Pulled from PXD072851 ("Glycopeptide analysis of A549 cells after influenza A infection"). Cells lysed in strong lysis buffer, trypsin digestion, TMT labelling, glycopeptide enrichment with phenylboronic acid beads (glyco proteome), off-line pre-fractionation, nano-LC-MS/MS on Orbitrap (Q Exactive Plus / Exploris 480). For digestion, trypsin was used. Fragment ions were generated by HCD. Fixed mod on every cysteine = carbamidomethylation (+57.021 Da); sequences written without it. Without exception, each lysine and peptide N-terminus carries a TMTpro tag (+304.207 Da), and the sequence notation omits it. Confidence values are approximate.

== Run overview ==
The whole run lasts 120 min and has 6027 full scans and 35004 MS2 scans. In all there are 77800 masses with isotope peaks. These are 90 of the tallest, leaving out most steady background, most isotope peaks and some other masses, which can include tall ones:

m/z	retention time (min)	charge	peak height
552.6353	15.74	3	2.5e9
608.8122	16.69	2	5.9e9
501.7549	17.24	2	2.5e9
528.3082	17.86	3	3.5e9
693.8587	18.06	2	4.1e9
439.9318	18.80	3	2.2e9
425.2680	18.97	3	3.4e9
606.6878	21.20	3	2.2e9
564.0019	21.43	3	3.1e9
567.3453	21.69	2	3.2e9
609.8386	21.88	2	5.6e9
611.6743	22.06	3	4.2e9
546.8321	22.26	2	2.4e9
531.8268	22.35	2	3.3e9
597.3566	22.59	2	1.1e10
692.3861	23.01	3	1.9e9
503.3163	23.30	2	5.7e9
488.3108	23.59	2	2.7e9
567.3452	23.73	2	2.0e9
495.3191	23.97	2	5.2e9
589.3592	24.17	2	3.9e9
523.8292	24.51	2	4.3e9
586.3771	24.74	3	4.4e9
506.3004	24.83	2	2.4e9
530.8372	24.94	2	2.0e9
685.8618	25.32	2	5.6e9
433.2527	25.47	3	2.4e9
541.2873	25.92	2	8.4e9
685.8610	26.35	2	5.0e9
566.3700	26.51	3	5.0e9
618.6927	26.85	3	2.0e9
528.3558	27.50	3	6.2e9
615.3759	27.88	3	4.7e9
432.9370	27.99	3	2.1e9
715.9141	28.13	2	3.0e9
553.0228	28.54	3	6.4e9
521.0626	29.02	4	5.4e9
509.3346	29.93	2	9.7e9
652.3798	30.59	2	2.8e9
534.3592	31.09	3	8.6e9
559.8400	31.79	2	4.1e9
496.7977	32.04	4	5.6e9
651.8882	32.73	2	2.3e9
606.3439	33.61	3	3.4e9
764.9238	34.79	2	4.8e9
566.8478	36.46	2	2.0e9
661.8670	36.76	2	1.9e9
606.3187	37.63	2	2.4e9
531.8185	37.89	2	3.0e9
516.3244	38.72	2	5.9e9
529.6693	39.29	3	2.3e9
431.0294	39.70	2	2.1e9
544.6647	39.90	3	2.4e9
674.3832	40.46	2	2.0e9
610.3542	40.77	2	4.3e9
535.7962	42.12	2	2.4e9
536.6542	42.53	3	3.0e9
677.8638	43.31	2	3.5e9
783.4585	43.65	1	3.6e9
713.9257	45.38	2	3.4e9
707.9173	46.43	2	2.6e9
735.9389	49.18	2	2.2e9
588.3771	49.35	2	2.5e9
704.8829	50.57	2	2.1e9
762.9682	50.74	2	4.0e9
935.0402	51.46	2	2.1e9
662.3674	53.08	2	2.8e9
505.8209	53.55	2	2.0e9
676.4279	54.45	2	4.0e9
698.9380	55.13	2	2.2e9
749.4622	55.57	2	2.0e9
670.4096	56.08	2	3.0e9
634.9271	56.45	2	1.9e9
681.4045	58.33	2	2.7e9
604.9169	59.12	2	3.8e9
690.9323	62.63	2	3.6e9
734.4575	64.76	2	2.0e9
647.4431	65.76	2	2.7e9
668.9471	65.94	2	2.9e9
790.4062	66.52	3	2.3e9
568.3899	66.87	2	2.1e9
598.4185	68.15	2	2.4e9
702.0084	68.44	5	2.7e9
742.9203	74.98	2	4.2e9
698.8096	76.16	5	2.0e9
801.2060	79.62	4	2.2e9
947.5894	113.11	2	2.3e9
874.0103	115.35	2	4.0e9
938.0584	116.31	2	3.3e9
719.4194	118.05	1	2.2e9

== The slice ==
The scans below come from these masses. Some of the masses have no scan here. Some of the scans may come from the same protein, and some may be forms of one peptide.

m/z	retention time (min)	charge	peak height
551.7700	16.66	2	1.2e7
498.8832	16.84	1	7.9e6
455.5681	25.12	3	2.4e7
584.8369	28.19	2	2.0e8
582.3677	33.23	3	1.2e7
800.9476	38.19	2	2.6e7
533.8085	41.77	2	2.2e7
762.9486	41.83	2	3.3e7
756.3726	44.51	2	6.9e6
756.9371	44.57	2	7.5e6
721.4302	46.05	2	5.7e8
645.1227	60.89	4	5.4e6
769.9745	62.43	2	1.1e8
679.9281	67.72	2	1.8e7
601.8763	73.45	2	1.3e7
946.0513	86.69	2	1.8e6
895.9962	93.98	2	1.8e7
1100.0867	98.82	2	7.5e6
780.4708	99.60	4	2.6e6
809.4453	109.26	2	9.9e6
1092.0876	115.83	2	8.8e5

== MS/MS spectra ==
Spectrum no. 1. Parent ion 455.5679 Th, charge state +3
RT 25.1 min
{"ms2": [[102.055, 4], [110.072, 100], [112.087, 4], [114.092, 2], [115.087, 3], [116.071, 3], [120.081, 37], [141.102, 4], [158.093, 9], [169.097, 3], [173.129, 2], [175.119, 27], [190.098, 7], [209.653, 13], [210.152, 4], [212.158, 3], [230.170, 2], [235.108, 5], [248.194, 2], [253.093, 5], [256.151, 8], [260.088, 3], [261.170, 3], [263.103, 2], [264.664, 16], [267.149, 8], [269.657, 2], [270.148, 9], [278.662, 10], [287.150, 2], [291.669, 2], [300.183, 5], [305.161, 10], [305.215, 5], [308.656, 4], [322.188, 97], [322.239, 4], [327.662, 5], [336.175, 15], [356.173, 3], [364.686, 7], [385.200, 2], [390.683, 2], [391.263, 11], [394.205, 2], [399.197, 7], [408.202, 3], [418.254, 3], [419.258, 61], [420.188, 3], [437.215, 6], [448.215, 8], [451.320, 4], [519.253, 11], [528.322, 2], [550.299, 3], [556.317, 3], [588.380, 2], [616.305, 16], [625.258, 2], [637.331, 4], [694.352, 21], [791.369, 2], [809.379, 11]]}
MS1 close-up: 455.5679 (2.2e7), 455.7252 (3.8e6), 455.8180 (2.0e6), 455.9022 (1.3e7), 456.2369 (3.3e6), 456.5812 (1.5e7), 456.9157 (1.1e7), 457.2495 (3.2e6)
Rank 1: NHDGSIDFR 0.99
Source protein: Lysophosphatidylcholine acyltransferase 2 (LPCAT2, Q7L5N7)
Ion assignments:
y1 175.12
y2 322.19
y3 437.22
y4 550.30
y5 637.33
y6 694.35
y7 809.38
b1 419.26
b2 556.32
b2(2+) 278.66
b3(2+) 336.18
b4(2+) 364.69
b5(2+) 408.20
y1-NH3 158.09
y2-NH3 305.16
y3-NH3 420.19
y7-H2O 791.37
b2-H2O(2+) 269.66
b2-NH3(2+) 270.15
b3-NH3(2+) 327.66
b4-NH3(2+) 356.17
b5-H2O(2+) 399.20
a1 391.26
a2 528.32
int. DF-CO 235.11
int. HD 253.09
int. DGS 260.09
int. DF 263.10
immonium H 110.07
immonium R-NH3 112.09
immonium F 120.08
cleaved tag 305.22

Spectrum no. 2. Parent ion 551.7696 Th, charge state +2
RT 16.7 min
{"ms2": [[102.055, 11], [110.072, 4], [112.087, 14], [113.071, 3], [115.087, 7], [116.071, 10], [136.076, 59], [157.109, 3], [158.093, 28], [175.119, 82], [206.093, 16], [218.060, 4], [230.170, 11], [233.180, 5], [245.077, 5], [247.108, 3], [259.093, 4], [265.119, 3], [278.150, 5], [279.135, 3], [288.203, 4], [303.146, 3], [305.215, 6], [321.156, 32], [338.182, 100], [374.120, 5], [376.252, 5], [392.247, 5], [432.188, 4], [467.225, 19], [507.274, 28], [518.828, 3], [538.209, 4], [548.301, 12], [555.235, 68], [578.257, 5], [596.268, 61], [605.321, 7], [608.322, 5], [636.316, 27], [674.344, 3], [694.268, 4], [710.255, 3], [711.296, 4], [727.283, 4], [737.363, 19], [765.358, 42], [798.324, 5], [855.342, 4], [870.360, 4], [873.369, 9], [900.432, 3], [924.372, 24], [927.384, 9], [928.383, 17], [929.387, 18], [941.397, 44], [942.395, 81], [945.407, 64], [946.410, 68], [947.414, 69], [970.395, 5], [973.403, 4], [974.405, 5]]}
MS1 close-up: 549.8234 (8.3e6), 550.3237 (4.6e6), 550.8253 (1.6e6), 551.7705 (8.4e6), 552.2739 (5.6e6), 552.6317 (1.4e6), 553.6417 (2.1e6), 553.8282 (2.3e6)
Rank 1: AGDGCYR 0.98
Source protein: Suppressor of tumorigenicity 7 protein (ST7, Q9NRC1)
Ion assignments:
y1 175.12
y2 338.18
y4 555.24
y6 727.28
b1 376.25
b3 548.30
b4 605.32
b5 765.36
y1-H2O 157.11
y1-NH3 158.09
y2-NH3 321.16
y4-NH3 538.21
y6-NH3 710.26
a5 737.36
immonium R-NH3 112.09
immonium Y 136.08
cleaved tag 305.22

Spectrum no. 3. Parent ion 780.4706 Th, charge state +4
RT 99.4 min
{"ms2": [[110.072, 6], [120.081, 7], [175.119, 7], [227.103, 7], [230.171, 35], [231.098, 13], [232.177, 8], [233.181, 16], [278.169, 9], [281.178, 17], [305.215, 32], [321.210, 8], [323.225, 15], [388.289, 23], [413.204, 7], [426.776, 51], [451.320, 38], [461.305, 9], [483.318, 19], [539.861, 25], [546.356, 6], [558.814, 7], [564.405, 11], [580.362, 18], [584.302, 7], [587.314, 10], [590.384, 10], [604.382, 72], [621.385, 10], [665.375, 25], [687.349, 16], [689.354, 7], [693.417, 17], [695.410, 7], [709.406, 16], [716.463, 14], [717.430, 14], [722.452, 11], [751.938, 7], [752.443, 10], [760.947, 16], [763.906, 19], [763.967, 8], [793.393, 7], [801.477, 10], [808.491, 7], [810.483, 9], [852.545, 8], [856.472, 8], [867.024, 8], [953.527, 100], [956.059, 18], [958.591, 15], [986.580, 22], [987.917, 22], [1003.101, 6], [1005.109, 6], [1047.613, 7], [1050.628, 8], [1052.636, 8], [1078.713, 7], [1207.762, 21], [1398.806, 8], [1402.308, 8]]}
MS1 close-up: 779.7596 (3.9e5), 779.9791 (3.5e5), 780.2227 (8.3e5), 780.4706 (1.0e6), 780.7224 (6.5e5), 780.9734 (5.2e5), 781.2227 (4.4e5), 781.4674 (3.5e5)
Rank 1: KDLLEPESVIKPFEEK with an M+1 precursor 0.99
Source protein: Dedicator of cytokinesis protein 10 (DOCK10, Q96BY6)
Ion assignments:
y1 451.32
y2 580.36
y3 709.41
y4 856.47
y5 953.53
y6(2+) 693.42
y11(2+) 956.06
b2 852.55
b2(2+) 426.78
b3(2+) 483.32
b4 1078.71
b4(2+) 539.86
b5 1207.76
b5(2+) 604.38
b7(2+) 717.43
b8(2+) 760.95
b9(2+) 810.48
b10(2+) 867.02
b11(3+) 722.45
b8-H2O(2+) 751.94
b9-H2O(2+) 801.48
int. EP 227.10
int. PESV 413.20
int. PESVIK 958.59
immonium F 120.08
cleaved tag 305.22
b8-H2O(2+) M+1 752.44

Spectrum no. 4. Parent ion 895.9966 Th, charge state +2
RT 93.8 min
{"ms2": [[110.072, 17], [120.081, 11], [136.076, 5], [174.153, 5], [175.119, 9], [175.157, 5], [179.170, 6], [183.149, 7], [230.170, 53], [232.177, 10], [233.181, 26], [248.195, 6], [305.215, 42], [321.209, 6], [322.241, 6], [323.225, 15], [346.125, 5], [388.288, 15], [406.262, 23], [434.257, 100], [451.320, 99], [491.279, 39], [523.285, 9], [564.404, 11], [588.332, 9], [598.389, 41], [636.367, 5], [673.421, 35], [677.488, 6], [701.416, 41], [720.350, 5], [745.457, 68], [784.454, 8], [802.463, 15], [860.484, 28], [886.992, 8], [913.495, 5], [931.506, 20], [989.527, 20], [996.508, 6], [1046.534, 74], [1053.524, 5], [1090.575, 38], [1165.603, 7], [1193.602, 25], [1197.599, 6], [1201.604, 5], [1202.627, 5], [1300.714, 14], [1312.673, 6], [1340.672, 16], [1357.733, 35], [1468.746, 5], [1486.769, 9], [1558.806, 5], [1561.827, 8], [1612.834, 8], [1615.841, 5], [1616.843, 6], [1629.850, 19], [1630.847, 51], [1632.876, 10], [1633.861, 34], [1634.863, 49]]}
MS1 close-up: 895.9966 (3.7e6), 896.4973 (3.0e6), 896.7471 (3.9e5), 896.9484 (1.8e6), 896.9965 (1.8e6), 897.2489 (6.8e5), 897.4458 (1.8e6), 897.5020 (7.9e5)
Rank 1: EGPITEDFFK 0.99
Source protein: Conserved oligomeric Golgi complex subunit 6 (COG6, Q9Y2V7)
Ion assignments:
y1 451.32
y2 598.39
y3 745.46
y4 860.48
y5 989.53
y6 1090.58
y8 1300.71
y9 1357.73
b1 434.26
b2 491.28
b3 588.33
b4 701.42
b5 802.46
b6 931.51
b7 1046.53
b8 1193.60
b9 1340.67
b5-H2O 784.45
b6-H2O 913.50
a1 406.26
a4 673.42
a8 1165.60
a9 1312.67
prec-H2O(2+) 886.99
int. TED 346.13
immonium F 120.08
cleaved tag 305.22

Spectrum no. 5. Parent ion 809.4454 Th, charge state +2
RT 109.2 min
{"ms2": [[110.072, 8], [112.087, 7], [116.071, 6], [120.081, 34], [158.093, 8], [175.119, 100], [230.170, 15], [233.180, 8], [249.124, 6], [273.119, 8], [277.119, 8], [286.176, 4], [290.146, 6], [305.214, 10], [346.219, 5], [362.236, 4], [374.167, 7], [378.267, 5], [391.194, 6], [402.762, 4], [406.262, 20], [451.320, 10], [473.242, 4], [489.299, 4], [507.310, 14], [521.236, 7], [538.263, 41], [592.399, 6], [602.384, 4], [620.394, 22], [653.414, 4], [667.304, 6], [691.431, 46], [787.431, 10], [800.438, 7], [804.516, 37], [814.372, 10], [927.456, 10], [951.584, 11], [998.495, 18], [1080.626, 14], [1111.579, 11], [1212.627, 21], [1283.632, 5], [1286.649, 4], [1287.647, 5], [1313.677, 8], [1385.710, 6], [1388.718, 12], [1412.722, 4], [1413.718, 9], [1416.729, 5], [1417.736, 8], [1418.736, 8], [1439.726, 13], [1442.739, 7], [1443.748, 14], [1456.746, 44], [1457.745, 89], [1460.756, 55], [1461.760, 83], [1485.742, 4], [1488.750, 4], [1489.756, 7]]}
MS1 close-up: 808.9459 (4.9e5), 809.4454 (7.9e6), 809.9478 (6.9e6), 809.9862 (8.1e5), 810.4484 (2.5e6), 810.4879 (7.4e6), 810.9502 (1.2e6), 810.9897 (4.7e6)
Rank 1: TTLALFEFTDR 0.99
Source protein: Conserved oligomeric Golgi complex subunit 6 (COG6, Q9Y2V7)
Ion assignments:
y1 175.12
y2 290.15
y3 391.19
y4 538.26
y5 667.30
y6 814.37
y7 927.46
y8 998.50
y9 1111.58
y10 1212.63
b1 406.26
b2 507.31
b3 620.39
b4 691.43
b5 804.52
b6 951.58
b7 1080.63
y1-NH3 158.09
y2-NH3 273.12
y3-NH3 374.17
y4-NH3 521.24
b2-H2O 489.30
b3-H2O 602.38
a1 378.27
a3 592.40
prec-H2O(2+) 800.44
int. FT 249.12
int. FE 277.12
int. TLA 286.18
immonium R-NH3 112.09
immonium F 120.08
cleaved tag 305.21

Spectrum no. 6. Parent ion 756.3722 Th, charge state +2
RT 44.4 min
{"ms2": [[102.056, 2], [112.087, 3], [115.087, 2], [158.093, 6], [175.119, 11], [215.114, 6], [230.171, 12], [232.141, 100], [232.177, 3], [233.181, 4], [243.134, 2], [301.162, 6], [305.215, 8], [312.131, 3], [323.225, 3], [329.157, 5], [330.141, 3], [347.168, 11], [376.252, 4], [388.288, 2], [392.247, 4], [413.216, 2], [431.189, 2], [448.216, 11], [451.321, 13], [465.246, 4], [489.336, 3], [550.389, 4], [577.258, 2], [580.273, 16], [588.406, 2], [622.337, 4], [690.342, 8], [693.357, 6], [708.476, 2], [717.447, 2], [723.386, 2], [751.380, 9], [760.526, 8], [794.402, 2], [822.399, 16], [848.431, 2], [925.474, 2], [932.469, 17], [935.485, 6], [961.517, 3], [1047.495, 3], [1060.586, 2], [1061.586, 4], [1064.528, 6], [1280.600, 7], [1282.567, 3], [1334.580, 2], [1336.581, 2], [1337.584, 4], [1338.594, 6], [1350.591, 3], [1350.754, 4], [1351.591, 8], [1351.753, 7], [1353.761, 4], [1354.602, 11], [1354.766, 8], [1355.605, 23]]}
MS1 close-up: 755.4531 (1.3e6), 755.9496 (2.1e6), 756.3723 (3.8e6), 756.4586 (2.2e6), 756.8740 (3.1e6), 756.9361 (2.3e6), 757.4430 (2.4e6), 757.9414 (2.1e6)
Rank 1: CDLELETN[Deamidated]GR 0.99
Source protein: Protein-glutamine gamma-glutamyltransferase 2 (TGM2, P21980)
Ion assignments:
y1 175.12
y2 232.14
y3 347.17
y4 448.22
y5 577.26
y6 690.34
y8 932.47
y9 1047.50
b1 465.25
b2 580.27
b3 693.36
b4 822.40
b5 935.49
b6 1064.53
b8 1280.60
y1-NH3 158.09
y2-NH3 215.11
y3-H2O 329.16
y3-NH3 330.14
y4-NH3 431.19
a4 794.40
int. LE 243.13
immonium E 102.06
immonium R-NH3 112.09
cleaved tag 305.22

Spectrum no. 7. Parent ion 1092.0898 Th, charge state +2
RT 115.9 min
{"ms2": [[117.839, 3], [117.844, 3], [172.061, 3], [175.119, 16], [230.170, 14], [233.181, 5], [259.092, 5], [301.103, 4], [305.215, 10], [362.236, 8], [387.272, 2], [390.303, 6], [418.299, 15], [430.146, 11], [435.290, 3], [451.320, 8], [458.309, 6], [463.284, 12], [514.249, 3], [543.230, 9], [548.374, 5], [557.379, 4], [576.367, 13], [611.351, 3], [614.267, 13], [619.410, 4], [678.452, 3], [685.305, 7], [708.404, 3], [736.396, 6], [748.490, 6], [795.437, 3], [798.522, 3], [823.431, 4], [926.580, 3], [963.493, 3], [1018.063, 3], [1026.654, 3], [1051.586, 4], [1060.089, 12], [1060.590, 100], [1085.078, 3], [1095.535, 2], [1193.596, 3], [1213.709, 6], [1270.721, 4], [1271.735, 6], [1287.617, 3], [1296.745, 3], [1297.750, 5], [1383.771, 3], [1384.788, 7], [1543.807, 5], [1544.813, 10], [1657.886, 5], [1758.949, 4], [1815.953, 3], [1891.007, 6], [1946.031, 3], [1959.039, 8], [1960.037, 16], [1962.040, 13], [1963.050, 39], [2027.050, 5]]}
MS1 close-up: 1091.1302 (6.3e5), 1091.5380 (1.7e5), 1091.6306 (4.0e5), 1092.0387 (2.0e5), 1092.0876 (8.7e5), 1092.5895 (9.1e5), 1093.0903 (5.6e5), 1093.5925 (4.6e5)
Rank 1: GTLCSM[Oxidation]GMVQQLVALVR 0.98
Source protein: Hsp70-binding protein 1 (HSPBP1, Q9NZL4)
Ion assignments:
y1 175.12
y3 387.27
y4 458.31
y5 557.38
y7 798.52
y8 926.58
y11 1213.71
b1 362.24
b2 463.28
b3 576.37
b4 736.40
b5 823.43
y12-CH4SO 1296.75
y13-CH4SO 1383.77
y14-CH4SO 1543.81
b7-CH4SO 963.49
b9-CH4SO 1193.60
a2 435.29
a3 548.37
a4 708.40
a5 795.44
prec-CH4SO(2+) 1060.09
cleaved tag 305.22

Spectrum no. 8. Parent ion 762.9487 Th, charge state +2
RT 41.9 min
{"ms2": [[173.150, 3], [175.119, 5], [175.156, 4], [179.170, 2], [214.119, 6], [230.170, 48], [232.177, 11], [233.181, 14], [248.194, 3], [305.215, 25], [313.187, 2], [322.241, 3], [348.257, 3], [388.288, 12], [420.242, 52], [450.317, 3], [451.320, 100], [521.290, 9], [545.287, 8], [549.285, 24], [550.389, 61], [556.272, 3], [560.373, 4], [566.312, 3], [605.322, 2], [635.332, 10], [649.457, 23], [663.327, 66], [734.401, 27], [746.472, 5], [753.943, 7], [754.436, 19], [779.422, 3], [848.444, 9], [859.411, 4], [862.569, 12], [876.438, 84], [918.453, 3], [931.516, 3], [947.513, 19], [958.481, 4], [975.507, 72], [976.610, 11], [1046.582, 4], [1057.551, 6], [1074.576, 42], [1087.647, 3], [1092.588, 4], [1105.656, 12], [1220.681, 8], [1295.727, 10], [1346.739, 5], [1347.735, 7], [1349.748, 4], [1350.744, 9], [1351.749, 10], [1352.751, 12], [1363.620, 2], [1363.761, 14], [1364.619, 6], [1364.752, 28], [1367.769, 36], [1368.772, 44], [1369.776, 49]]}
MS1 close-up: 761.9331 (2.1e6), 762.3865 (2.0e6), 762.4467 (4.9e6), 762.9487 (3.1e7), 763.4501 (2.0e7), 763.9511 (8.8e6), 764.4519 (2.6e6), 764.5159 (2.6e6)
Rank 1: DENVNVVK 0.99
Source protein: Symplekin (SYMPK, Q92797)
Ion assignments:
y1 451.32
y2 550.39
y3 649.46
y5 862.57
y6 976.61
y7 1105.66
b1 420.24
b2 549.29
b3 663.33
b5 876.44
b6 975.51
b7 1074.58
y4-NH3 746.47
y7-H2O 1087.65
b5-NH3 859.41
b6-NH3 958.48
b7-NH3 1057.55
a2 521.29
a3 635.33
a5 848.44
a6 947.51
a7 1046.58
prec-H2O(2+) 753.94
prec-NH3(2+) 754.44
int. NV 214.12
int. VNV 313.19
cleaved tag 305.22

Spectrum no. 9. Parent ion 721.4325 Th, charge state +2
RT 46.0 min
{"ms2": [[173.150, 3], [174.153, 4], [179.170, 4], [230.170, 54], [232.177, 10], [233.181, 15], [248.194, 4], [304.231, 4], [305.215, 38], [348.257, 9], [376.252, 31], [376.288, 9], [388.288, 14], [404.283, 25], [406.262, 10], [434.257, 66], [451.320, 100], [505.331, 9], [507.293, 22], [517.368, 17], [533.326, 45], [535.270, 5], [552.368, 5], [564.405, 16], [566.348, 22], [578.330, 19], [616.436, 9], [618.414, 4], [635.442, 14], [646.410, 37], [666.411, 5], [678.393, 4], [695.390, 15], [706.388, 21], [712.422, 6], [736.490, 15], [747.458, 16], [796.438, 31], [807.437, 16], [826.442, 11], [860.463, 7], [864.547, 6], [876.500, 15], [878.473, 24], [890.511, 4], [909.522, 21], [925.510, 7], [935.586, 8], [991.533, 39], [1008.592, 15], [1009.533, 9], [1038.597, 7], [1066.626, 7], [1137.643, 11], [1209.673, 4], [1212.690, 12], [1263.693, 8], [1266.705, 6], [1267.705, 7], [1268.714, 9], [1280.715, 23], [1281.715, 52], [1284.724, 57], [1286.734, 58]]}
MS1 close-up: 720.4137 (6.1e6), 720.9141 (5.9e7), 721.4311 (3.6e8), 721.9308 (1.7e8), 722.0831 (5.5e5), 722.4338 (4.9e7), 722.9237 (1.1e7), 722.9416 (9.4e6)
Rank 1: AMAQTAIK 0.90
Source protein: CUGBP Elav-like family member 1 (CELF1, Q92879)
Ion assignments:
y1 451.32
y2 564.41
y3 635.44
y4 736.49
y5 864.55
y6 935.59
y7 1066.63
b1 376.25
b2 507.29
b3 578.33
b4 706.39
b5 807.44
b6 878.47
y3-NH3 618.41
b6-H2O 860.46
a1 348.26
a4 678.39
cleaved tag 305.22
Another precursor seems to contribute: VIVCNTK/2 at m/z 721.44, with b2 517.37, y2 552.37, b3 616.44, y3 666.41, y4 826.44, b5 890.51, y5 925.51, y6 1038.60

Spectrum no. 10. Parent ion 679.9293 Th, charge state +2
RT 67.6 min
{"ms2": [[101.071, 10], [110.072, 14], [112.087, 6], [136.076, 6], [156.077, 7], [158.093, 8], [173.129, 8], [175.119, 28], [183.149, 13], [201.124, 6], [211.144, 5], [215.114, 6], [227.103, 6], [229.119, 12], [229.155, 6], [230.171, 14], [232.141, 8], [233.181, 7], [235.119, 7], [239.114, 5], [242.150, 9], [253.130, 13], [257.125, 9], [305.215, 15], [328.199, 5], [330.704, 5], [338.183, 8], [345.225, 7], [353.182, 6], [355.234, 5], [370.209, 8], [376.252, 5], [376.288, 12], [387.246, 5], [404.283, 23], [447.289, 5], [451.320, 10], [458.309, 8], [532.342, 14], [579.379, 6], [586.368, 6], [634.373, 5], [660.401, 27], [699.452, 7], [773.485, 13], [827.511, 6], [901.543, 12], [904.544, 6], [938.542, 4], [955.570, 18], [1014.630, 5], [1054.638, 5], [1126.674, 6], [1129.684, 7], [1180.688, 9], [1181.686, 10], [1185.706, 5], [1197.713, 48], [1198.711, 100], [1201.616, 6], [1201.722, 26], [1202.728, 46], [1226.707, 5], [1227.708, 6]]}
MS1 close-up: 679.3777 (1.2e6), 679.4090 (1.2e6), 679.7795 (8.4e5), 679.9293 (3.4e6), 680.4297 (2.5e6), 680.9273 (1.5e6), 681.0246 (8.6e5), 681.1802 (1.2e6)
Rank 1: VQQIQLLGR 0.99
Source protein: Golgi-associated PDZ and coiled-coil motif-containing protein (GOPC, Q9HD26)
Ion assignments:
y1 175.12
y2 232.14
y3 345.23
y4 458.31
y5 586.37
y6 699.45
y7 827.51
y8 955.57
b1 404.28
b2 532.34
b3 660.40
b4 773.49
b5 901.54
b6 1014.63
y1-NH3 158.09
y2-NH3 215.11
y3-NH3 328.20
y8-NH3 938.54
a1 376.29
int. IQL 355.23
int. QQI 370.21
immonium Q 101.07
immonium R-NH3 112.09
cleaved tag 305.22

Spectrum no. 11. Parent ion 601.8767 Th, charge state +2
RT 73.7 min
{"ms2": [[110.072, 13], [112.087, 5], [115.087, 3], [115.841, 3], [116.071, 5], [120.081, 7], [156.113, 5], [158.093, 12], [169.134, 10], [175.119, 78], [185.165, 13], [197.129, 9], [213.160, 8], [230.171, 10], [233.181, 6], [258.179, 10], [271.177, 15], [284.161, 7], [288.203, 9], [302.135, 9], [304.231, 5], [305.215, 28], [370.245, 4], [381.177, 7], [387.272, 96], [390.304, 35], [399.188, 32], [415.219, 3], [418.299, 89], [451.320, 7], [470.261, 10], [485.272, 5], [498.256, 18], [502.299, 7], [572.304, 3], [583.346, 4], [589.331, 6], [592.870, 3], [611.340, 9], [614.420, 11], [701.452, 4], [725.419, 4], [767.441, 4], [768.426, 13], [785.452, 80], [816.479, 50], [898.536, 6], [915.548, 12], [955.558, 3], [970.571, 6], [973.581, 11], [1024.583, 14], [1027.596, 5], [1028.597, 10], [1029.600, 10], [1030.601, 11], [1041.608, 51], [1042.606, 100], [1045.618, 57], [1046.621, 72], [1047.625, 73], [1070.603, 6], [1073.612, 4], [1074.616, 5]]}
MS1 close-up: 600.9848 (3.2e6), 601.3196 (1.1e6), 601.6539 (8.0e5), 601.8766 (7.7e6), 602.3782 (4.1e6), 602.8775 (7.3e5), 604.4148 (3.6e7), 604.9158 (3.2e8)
Rank 1: LPVSDVLR 0.99
Source protein: Lysophosphatidylcholine acyltransferase 2 (LPCAT2, Q7L5N7)
Ion assignments:
y1 175.12
y2 288.20
y3 387.27
y4 502.30
y5 589.33
y7 785.45
b1 418.30
b3 614.42
b4 701.45
b5 816.48
b6 915.55
y1-NH3 158.09
y2-NH3 271.18
y3-NH3 370.25
y4-NH3 485.27
y5-NH3 572.30
y7-H2O 767.44
y7-NH3 768.43
a1 390.30
prec-H2O(2+) 592.87
int. PV-CO 169.13
int. VL-CO 185.17
int. PV 197.13
int. VL 213.16
int. PVS 284.16
int. VSD 302.14
int. PVSD 399.19
int. SDVL 415.22
int. PVSDV 498.26
int. PVSDVL 611.34
immonium R-NH3 112.09
cleaved tag 305.22

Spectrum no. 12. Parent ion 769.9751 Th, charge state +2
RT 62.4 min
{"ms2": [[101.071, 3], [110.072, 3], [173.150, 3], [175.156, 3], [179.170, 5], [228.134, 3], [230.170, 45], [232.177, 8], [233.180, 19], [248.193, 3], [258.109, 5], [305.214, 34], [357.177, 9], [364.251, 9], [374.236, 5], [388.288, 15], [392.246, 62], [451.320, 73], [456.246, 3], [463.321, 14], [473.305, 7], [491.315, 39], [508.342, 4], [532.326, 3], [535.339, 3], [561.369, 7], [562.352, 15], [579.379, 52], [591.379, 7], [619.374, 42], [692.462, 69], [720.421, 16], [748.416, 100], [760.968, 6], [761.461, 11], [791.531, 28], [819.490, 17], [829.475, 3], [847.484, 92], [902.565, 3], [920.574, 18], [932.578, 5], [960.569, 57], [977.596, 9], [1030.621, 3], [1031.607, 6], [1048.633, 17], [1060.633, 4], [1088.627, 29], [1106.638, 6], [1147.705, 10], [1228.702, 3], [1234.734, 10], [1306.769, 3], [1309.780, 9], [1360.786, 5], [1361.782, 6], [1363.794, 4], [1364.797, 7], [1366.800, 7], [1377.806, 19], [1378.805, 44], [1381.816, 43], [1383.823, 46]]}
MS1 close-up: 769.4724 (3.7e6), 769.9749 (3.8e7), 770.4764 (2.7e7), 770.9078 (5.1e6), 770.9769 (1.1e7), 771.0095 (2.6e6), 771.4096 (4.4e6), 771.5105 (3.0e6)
Rank 1: SVQEVLQK 0.99
Source protein: Origin recognition complex subunit 4 (ORC4, O43929)
Ion assignments:
y1 451.32
y2 579.38
y3 692.46
y4 791.53
y5 920.57
y6 1048.63
y7 1147.71
b1 392.25
b2 491.32
b3 619.37
b4 748.42
b5 847.48
b6 960.57
b7 1088.63
y2-H2O 561.37
y2-NH3 562.35
y5-H2O 902.57
y6-H2O 1030.62
y6-NH3 1031.61
b2-H2O 473.31
b5-H2O 829.48
a1 364.25
a2 463.32
a3 591.38
a4 720.42
a5 819.49
a6 932.58
a7 1060.63
prec-H2O(2+) 760.97
prec-NH3(2+) 761.46
int. VQ 228.13
int. QE 258.11
int. VQE 357.18
int. VQEV 456.25
immonium Q 101.07
cleaved tag 305.21

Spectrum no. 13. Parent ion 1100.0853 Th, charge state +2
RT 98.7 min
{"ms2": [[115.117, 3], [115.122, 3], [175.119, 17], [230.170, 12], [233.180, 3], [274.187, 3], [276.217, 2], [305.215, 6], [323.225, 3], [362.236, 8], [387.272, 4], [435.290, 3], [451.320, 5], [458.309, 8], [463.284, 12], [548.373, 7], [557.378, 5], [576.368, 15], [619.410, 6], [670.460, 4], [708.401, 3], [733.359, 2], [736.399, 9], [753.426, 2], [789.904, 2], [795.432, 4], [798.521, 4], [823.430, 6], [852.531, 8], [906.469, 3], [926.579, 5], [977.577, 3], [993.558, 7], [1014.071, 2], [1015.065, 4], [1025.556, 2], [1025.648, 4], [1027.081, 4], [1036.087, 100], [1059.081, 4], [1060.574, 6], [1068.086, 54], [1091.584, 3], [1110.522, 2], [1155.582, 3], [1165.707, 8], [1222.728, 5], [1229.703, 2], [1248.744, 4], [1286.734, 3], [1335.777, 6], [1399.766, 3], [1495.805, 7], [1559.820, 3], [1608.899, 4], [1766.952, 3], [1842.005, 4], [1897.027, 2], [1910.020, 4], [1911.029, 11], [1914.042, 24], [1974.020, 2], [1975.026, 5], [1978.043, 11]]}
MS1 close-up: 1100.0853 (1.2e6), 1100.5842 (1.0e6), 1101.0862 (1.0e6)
Relative to scan 7, the neutral mass is about 15.99 Da heavier. The peaks in common include scan 7's b4, b5, y1, y3, y4, y5, y7 and y8. Moved by the same mass: that scan's y11 to 1229.70.
Rank 1: GTLCSM[Oxidation]GM[Oxidation]VQQLVALVR 0.99
Source protein: Hsp70-binding protein 1 (HSPBP1, Q9NZL4)
Ion assignments:
y1 175.12
y2 274.19
y3 387.27
y4 458.31
y5 557.38
y6 670.46
y7 798.52
y8 926.58
y9 1025.65
y11 1229.70
b1 362.24
b2 463.28
b3 576.37
b4 736.40
b5 823.43
y11-CH4SO 1165.71
y13-CH4SO 1399.77
b6-CH4SO 906.47
b8-CH4SO 1110.52
a2 435.29
a3 548.37
a4 708.40
a5 795.43
prec-CH4SO(2+) 1068.09
cleaved tag 305.22

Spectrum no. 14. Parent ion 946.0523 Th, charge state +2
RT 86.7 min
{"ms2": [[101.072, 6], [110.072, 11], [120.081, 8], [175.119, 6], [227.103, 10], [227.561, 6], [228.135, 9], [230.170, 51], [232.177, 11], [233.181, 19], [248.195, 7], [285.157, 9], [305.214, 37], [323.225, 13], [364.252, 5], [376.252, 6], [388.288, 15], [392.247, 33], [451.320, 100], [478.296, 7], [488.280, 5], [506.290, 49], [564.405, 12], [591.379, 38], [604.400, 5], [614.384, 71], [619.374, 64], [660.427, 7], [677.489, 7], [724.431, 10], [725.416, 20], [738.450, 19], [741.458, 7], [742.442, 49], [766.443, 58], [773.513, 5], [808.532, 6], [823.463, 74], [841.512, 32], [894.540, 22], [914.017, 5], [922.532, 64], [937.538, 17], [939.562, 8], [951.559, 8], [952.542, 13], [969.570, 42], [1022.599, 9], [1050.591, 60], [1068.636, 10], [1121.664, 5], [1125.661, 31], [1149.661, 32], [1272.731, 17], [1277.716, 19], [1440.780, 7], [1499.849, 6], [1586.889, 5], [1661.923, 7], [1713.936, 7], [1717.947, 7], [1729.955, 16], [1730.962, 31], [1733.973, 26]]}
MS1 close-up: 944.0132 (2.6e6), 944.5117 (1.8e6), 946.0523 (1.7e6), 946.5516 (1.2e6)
Rank 1: SNLFGVQVQYK 0.99
Source protein: Origin recognition complex subunit 4 (ORC4, O43929)
Ion assignments:
y1 451.32
y2 614.38
y3 742.44
y4 841.51
y5 969.57
y6 1068.64
y7 1125.66
y8 1272.73
y10 1499.85
b1 392.25
b2 506.29
b3 619.37
b4 766.44
b5 823.46
b6 922.53
b7 1050.59
b8 1149.66
b9 1277.72
b10 1440.78
y3-H2O 724.43
y3-NH3 725.42
y5-NH3 952.54
b2-H2O 488.28
a1 364.25
a2 478.30
a3 591.38
a4 738.45
a6 894.54
a7 1022.60
a8 1121.66
prec-NH3(2+) 937.54
int. NL 228.14
int. GVQ 285.16
immonium Q 101.07
immonium F 120.08
cleaved tag 305.21

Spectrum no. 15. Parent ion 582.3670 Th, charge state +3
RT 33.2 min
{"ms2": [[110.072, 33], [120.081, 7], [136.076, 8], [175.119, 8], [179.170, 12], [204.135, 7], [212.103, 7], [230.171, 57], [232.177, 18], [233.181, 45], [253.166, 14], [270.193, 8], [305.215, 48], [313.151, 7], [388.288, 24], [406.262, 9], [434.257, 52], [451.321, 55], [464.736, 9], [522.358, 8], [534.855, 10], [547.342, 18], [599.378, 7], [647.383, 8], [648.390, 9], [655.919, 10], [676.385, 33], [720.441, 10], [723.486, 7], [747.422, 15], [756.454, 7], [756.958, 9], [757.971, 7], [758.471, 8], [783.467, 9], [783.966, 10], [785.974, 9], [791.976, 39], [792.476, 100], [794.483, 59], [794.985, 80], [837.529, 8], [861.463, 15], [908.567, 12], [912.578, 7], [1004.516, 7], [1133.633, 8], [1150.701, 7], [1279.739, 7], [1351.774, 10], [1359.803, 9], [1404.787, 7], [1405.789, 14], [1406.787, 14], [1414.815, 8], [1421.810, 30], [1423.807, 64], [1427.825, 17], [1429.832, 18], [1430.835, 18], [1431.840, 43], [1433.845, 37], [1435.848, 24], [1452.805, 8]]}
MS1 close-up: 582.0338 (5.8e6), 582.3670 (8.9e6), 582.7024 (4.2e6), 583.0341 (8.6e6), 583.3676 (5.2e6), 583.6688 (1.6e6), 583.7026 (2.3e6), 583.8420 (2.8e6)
Rank 1: ELEANKK with an M+1 precursor 0.98
Source protein: Golgi-associated PDZ and coiled-coil motif-containing protein (GOPC, Q9HD26)
Ion assignments:
y1 451.32
y4(2+) 534.86
y5(2+) 599.38
y6(2+) 655.92
b1 434.26
b2 547.34
b3 676.39
b4 747.42
b5 861.46
b6(2+) 647.38
a1 406.26
a3 648.39
cleaved tag 305.22

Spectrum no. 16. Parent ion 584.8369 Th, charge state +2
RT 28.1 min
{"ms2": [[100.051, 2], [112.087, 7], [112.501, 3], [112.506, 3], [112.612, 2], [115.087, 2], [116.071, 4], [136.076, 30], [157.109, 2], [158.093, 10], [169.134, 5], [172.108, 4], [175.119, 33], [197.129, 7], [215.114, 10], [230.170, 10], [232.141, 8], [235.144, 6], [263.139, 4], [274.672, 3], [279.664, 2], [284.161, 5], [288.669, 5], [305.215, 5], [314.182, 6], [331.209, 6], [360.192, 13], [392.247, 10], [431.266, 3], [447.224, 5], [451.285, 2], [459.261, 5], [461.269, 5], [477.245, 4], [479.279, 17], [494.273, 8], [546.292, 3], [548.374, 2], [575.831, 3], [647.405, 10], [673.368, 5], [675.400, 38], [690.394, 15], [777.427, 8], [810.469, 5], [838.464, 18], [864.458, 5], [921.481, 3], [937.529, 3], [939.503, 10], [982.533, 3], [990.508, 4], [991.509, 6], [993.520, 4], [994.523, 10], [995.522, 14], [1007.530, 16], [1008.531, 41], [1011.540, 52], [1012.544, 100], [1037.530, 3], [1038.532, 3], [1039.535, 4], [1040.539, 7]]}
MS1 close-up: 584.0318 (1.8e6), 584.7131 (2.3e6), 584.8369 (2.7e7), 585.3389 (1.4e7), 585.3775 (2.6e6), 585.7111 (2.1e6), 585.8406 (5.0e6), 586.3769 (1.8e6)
Rank 1: SSPVYVGR 0.99
Source protein: Protein-glutamine gamma-glutamyltransferase 2 (TGM2, P21980)
Ion assignments:
y1 175.12
y2 232.14
y3 331.21
y4 494.27
y6 690.39
y7 777.43
b1 392.25
b2 479.28
b4 675.40
b5 838.46
b6 937.53
y1-H2O 157.11
y1-NH3 158.09
y2-NH3 215.11
y3-NH3 314.18
y4-NH3 477.25
y6-NH3 673.37
b2-H2O 461.27
a2 451.29
a4 647.41
a5 810.47
prec-H2O(2+) 575.83
int. SPV 284.16
int. PVY 360.19
int. SPVY 447.22
int. PVYV 459.26
immonium R-NH3 112.09
immonium Y 136.08
cleaved tag 305.22

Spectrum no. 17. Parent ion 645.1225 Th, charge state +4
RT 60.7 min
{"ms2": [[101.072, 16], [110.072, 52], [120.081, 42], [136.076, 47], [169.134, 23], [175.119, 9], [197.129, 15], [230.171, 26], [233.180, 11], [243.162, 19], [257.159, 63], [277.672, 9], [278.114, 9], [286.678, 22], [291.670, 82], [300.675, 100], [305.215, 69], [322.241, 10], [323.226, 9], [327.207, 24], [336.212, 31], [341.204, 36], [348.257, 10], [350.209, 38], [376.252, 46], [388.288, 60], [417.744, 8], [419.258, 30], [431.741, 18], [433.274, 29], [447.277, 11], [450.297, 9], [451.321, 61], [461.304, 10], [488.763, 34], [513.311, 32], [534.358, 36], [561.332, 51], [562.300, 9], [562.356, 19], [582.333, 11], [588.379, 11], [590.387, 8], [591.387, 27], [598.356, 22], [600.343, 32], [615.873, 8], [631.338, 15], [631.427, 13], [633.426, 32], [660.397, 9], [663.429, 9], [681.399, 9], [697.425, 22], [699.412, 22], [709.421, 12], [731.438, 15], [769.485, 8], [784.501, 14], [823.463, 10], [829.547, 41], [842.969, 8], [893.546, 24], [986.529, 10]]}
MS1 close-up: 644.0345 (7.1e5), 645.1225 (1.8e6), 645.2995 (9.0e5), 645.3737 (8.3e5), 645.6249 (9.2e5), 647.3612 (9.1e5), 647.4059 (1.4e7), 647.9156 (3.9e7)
Rank 1: AHSVYNFEKPVVM[Oxidation]K 0.99
Source protein: Origin recognition complex subunit 4 (ORC4, O43929)
Ion assignments:
y1 451.32
y2 598.36
y3 697.43
y5 893.55
y5(2+) 447.28
y6(2+) 663.43
b1 376.25
b2 513.31
b2(2+) 257.16
b3 600.34
b3(2+) 300.68
b4 699.41
b4(2+) 350.21
b5(2+) 431.74
b6(2+) 488.76
b7(2+) 562.30
b9(2+) 842.97
y2-CH4SO 534.36
y3-CH4SO 633.43
y5-CH4SO 829.55
y6-CH4SO(2+) 631.43
b3-H2O 582.33
b3-H2O(2+) 291.67
b4-H2O 681.40
b4-H2O(2+) 341.20
a1 348.26
int. PV-CO 169.13
int. PV 197.13
int. YN 278.11
int. EK 562.36
int. FEK 709.42
int. NFEK 823.46
immonium H 110.07
immonium F 120.08
immonium Y 136.08
cleaved tag 305.22

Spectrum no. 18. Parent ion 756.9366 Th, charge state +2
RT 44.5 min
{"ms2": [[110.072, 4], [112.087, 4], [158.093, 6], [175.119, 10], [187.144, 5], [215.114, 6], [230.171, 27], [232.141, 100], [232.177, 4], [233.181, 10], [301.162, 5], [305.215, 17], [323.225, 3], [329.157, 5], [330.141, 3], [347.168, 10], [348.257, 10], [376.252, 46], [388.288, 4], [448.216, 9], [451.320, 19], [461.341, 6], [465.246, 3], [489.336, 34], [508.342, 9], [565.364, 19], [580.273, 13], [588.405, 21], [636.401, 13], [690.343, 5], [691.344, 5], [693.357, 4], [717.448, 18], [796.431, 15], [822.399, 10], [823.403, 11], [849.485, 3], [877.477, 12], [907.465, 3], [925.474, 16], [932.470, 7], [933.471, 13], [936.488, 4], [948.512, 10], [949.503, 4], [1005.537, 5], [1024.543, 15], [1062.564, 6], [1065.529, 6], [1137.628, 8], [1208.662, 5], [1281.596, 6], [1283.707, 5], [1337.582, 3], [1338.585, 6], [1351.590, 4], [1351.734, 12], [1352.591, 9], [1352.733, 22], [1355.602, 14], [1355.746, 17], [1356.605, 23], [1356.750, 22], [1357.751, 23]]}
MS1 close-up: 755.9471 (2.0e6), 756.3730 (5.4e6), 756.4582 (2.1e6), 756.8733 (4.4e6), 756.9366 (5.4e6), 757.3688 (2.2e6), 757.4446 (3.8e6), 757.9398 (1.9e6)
Rank 1: AIVECAGGK 0.99
Source protein: PAX-interacting protein 1 (PAXIP1, Q6ZW49)
Ion assignments:
y1 451.32
y2 508.34
y3 565.36
y4 636.40
y5 796.43
y6 925.47
y7 1024.54
y8 1137.63
b1 376.25
b2 489.34
b3 588.41
b4 717.45
b5 877.48
b6 948.51
b7 1005.54
b8 1062.56
y6-H2O 907.47
a1 348.26
a2 461.34
a5 849.49
cleaved tag 305.22

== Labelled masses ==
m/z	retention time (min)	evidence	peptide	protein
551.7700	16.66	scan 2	AGDGCYR	ST7
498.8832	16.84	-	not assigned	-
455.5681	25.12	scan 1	NHDGSIDFR	LPCAT2
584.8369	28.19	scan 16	SSPVYVGR	TGM2
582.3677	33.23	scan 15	ELEANKK with an M+1 precursor	GOPC
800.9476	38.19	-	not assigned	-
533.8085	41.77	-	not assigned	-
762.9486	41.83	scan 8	DENVNVVK	SYMPK
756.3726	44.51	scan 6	CDLELETN[Deamidated]GR	TGM2
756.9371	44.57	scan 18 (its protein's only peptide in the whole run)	AIVECAGGK	PAXIP1 (rests on one peptide)
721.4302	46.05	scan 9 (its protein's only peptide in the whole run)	AMAQTAIK	CELF1 (rests on one peptide)
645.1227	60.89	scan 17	AHSVYNFEKPVVM[Oxidation]K	ORC4
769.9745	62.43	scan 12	SVQEVLQK	ORC4
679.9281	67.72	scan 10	VQQIQLLGR	GOPC
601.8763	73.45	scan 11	LPVSDVLR	LPCAT2
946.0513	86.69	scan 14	SNLFGVQVQYK	ORC4
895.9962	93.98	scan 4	EGPITEDFFK	COG6
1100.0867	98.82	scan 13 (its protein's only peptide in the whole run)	GTLCSM[Oxidation]GM[Oxidation]VQQLVALVR	HSPBP1 (rests on one peptide)
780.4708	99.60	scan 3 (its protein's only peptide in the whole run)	KDLLEPESVIKPFEEK with an M+1 precursor	DOCK10 (rests on one peptide)
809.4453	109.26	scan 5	TTLALFEFTDR	COG6
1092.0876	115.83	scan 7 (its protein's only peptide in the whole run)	GTLCSM[Oxidation]GMVQQLVALVR	HSPBP1 (rests on one peptide)

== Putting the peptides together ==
- Scans 1 and 11: 2 peptides of Lysophosphatidylcholine acyltransferase 2 (LPCAT2, Q7L5N7). These scans cover residues 390-397 and 406-414 of its 544 residues.
- Scans 4 and 5: 2 peptides of Conserved oligomeric Golgi complex subunit 6 (COG6, Q9Y2V7). These scans cover residues 175-184 and 510-520 of its 657 residues.
- Scans 6 and 16: 2 peptides of Protein-glutamine gamma-glutamyltransferase 2 (TGM2, P21980). These scans cover residues 10-19 and 215-222 of its 687 residues.
- Scans 10 and 15: 2 peptides of Golgi-associated PDZ and coiled-coil motif-containing protein (GOPC, Q9HD26). These scans cover residues 161-167 and 218-226 of its 462 residues.
- Scans 12, 14 and 17: 3 peptides of Origin recognition complex subunit 4 (ORC4, O43929). These scans cover residues 35-45, 261-268 and 361-374 of its 436 residues.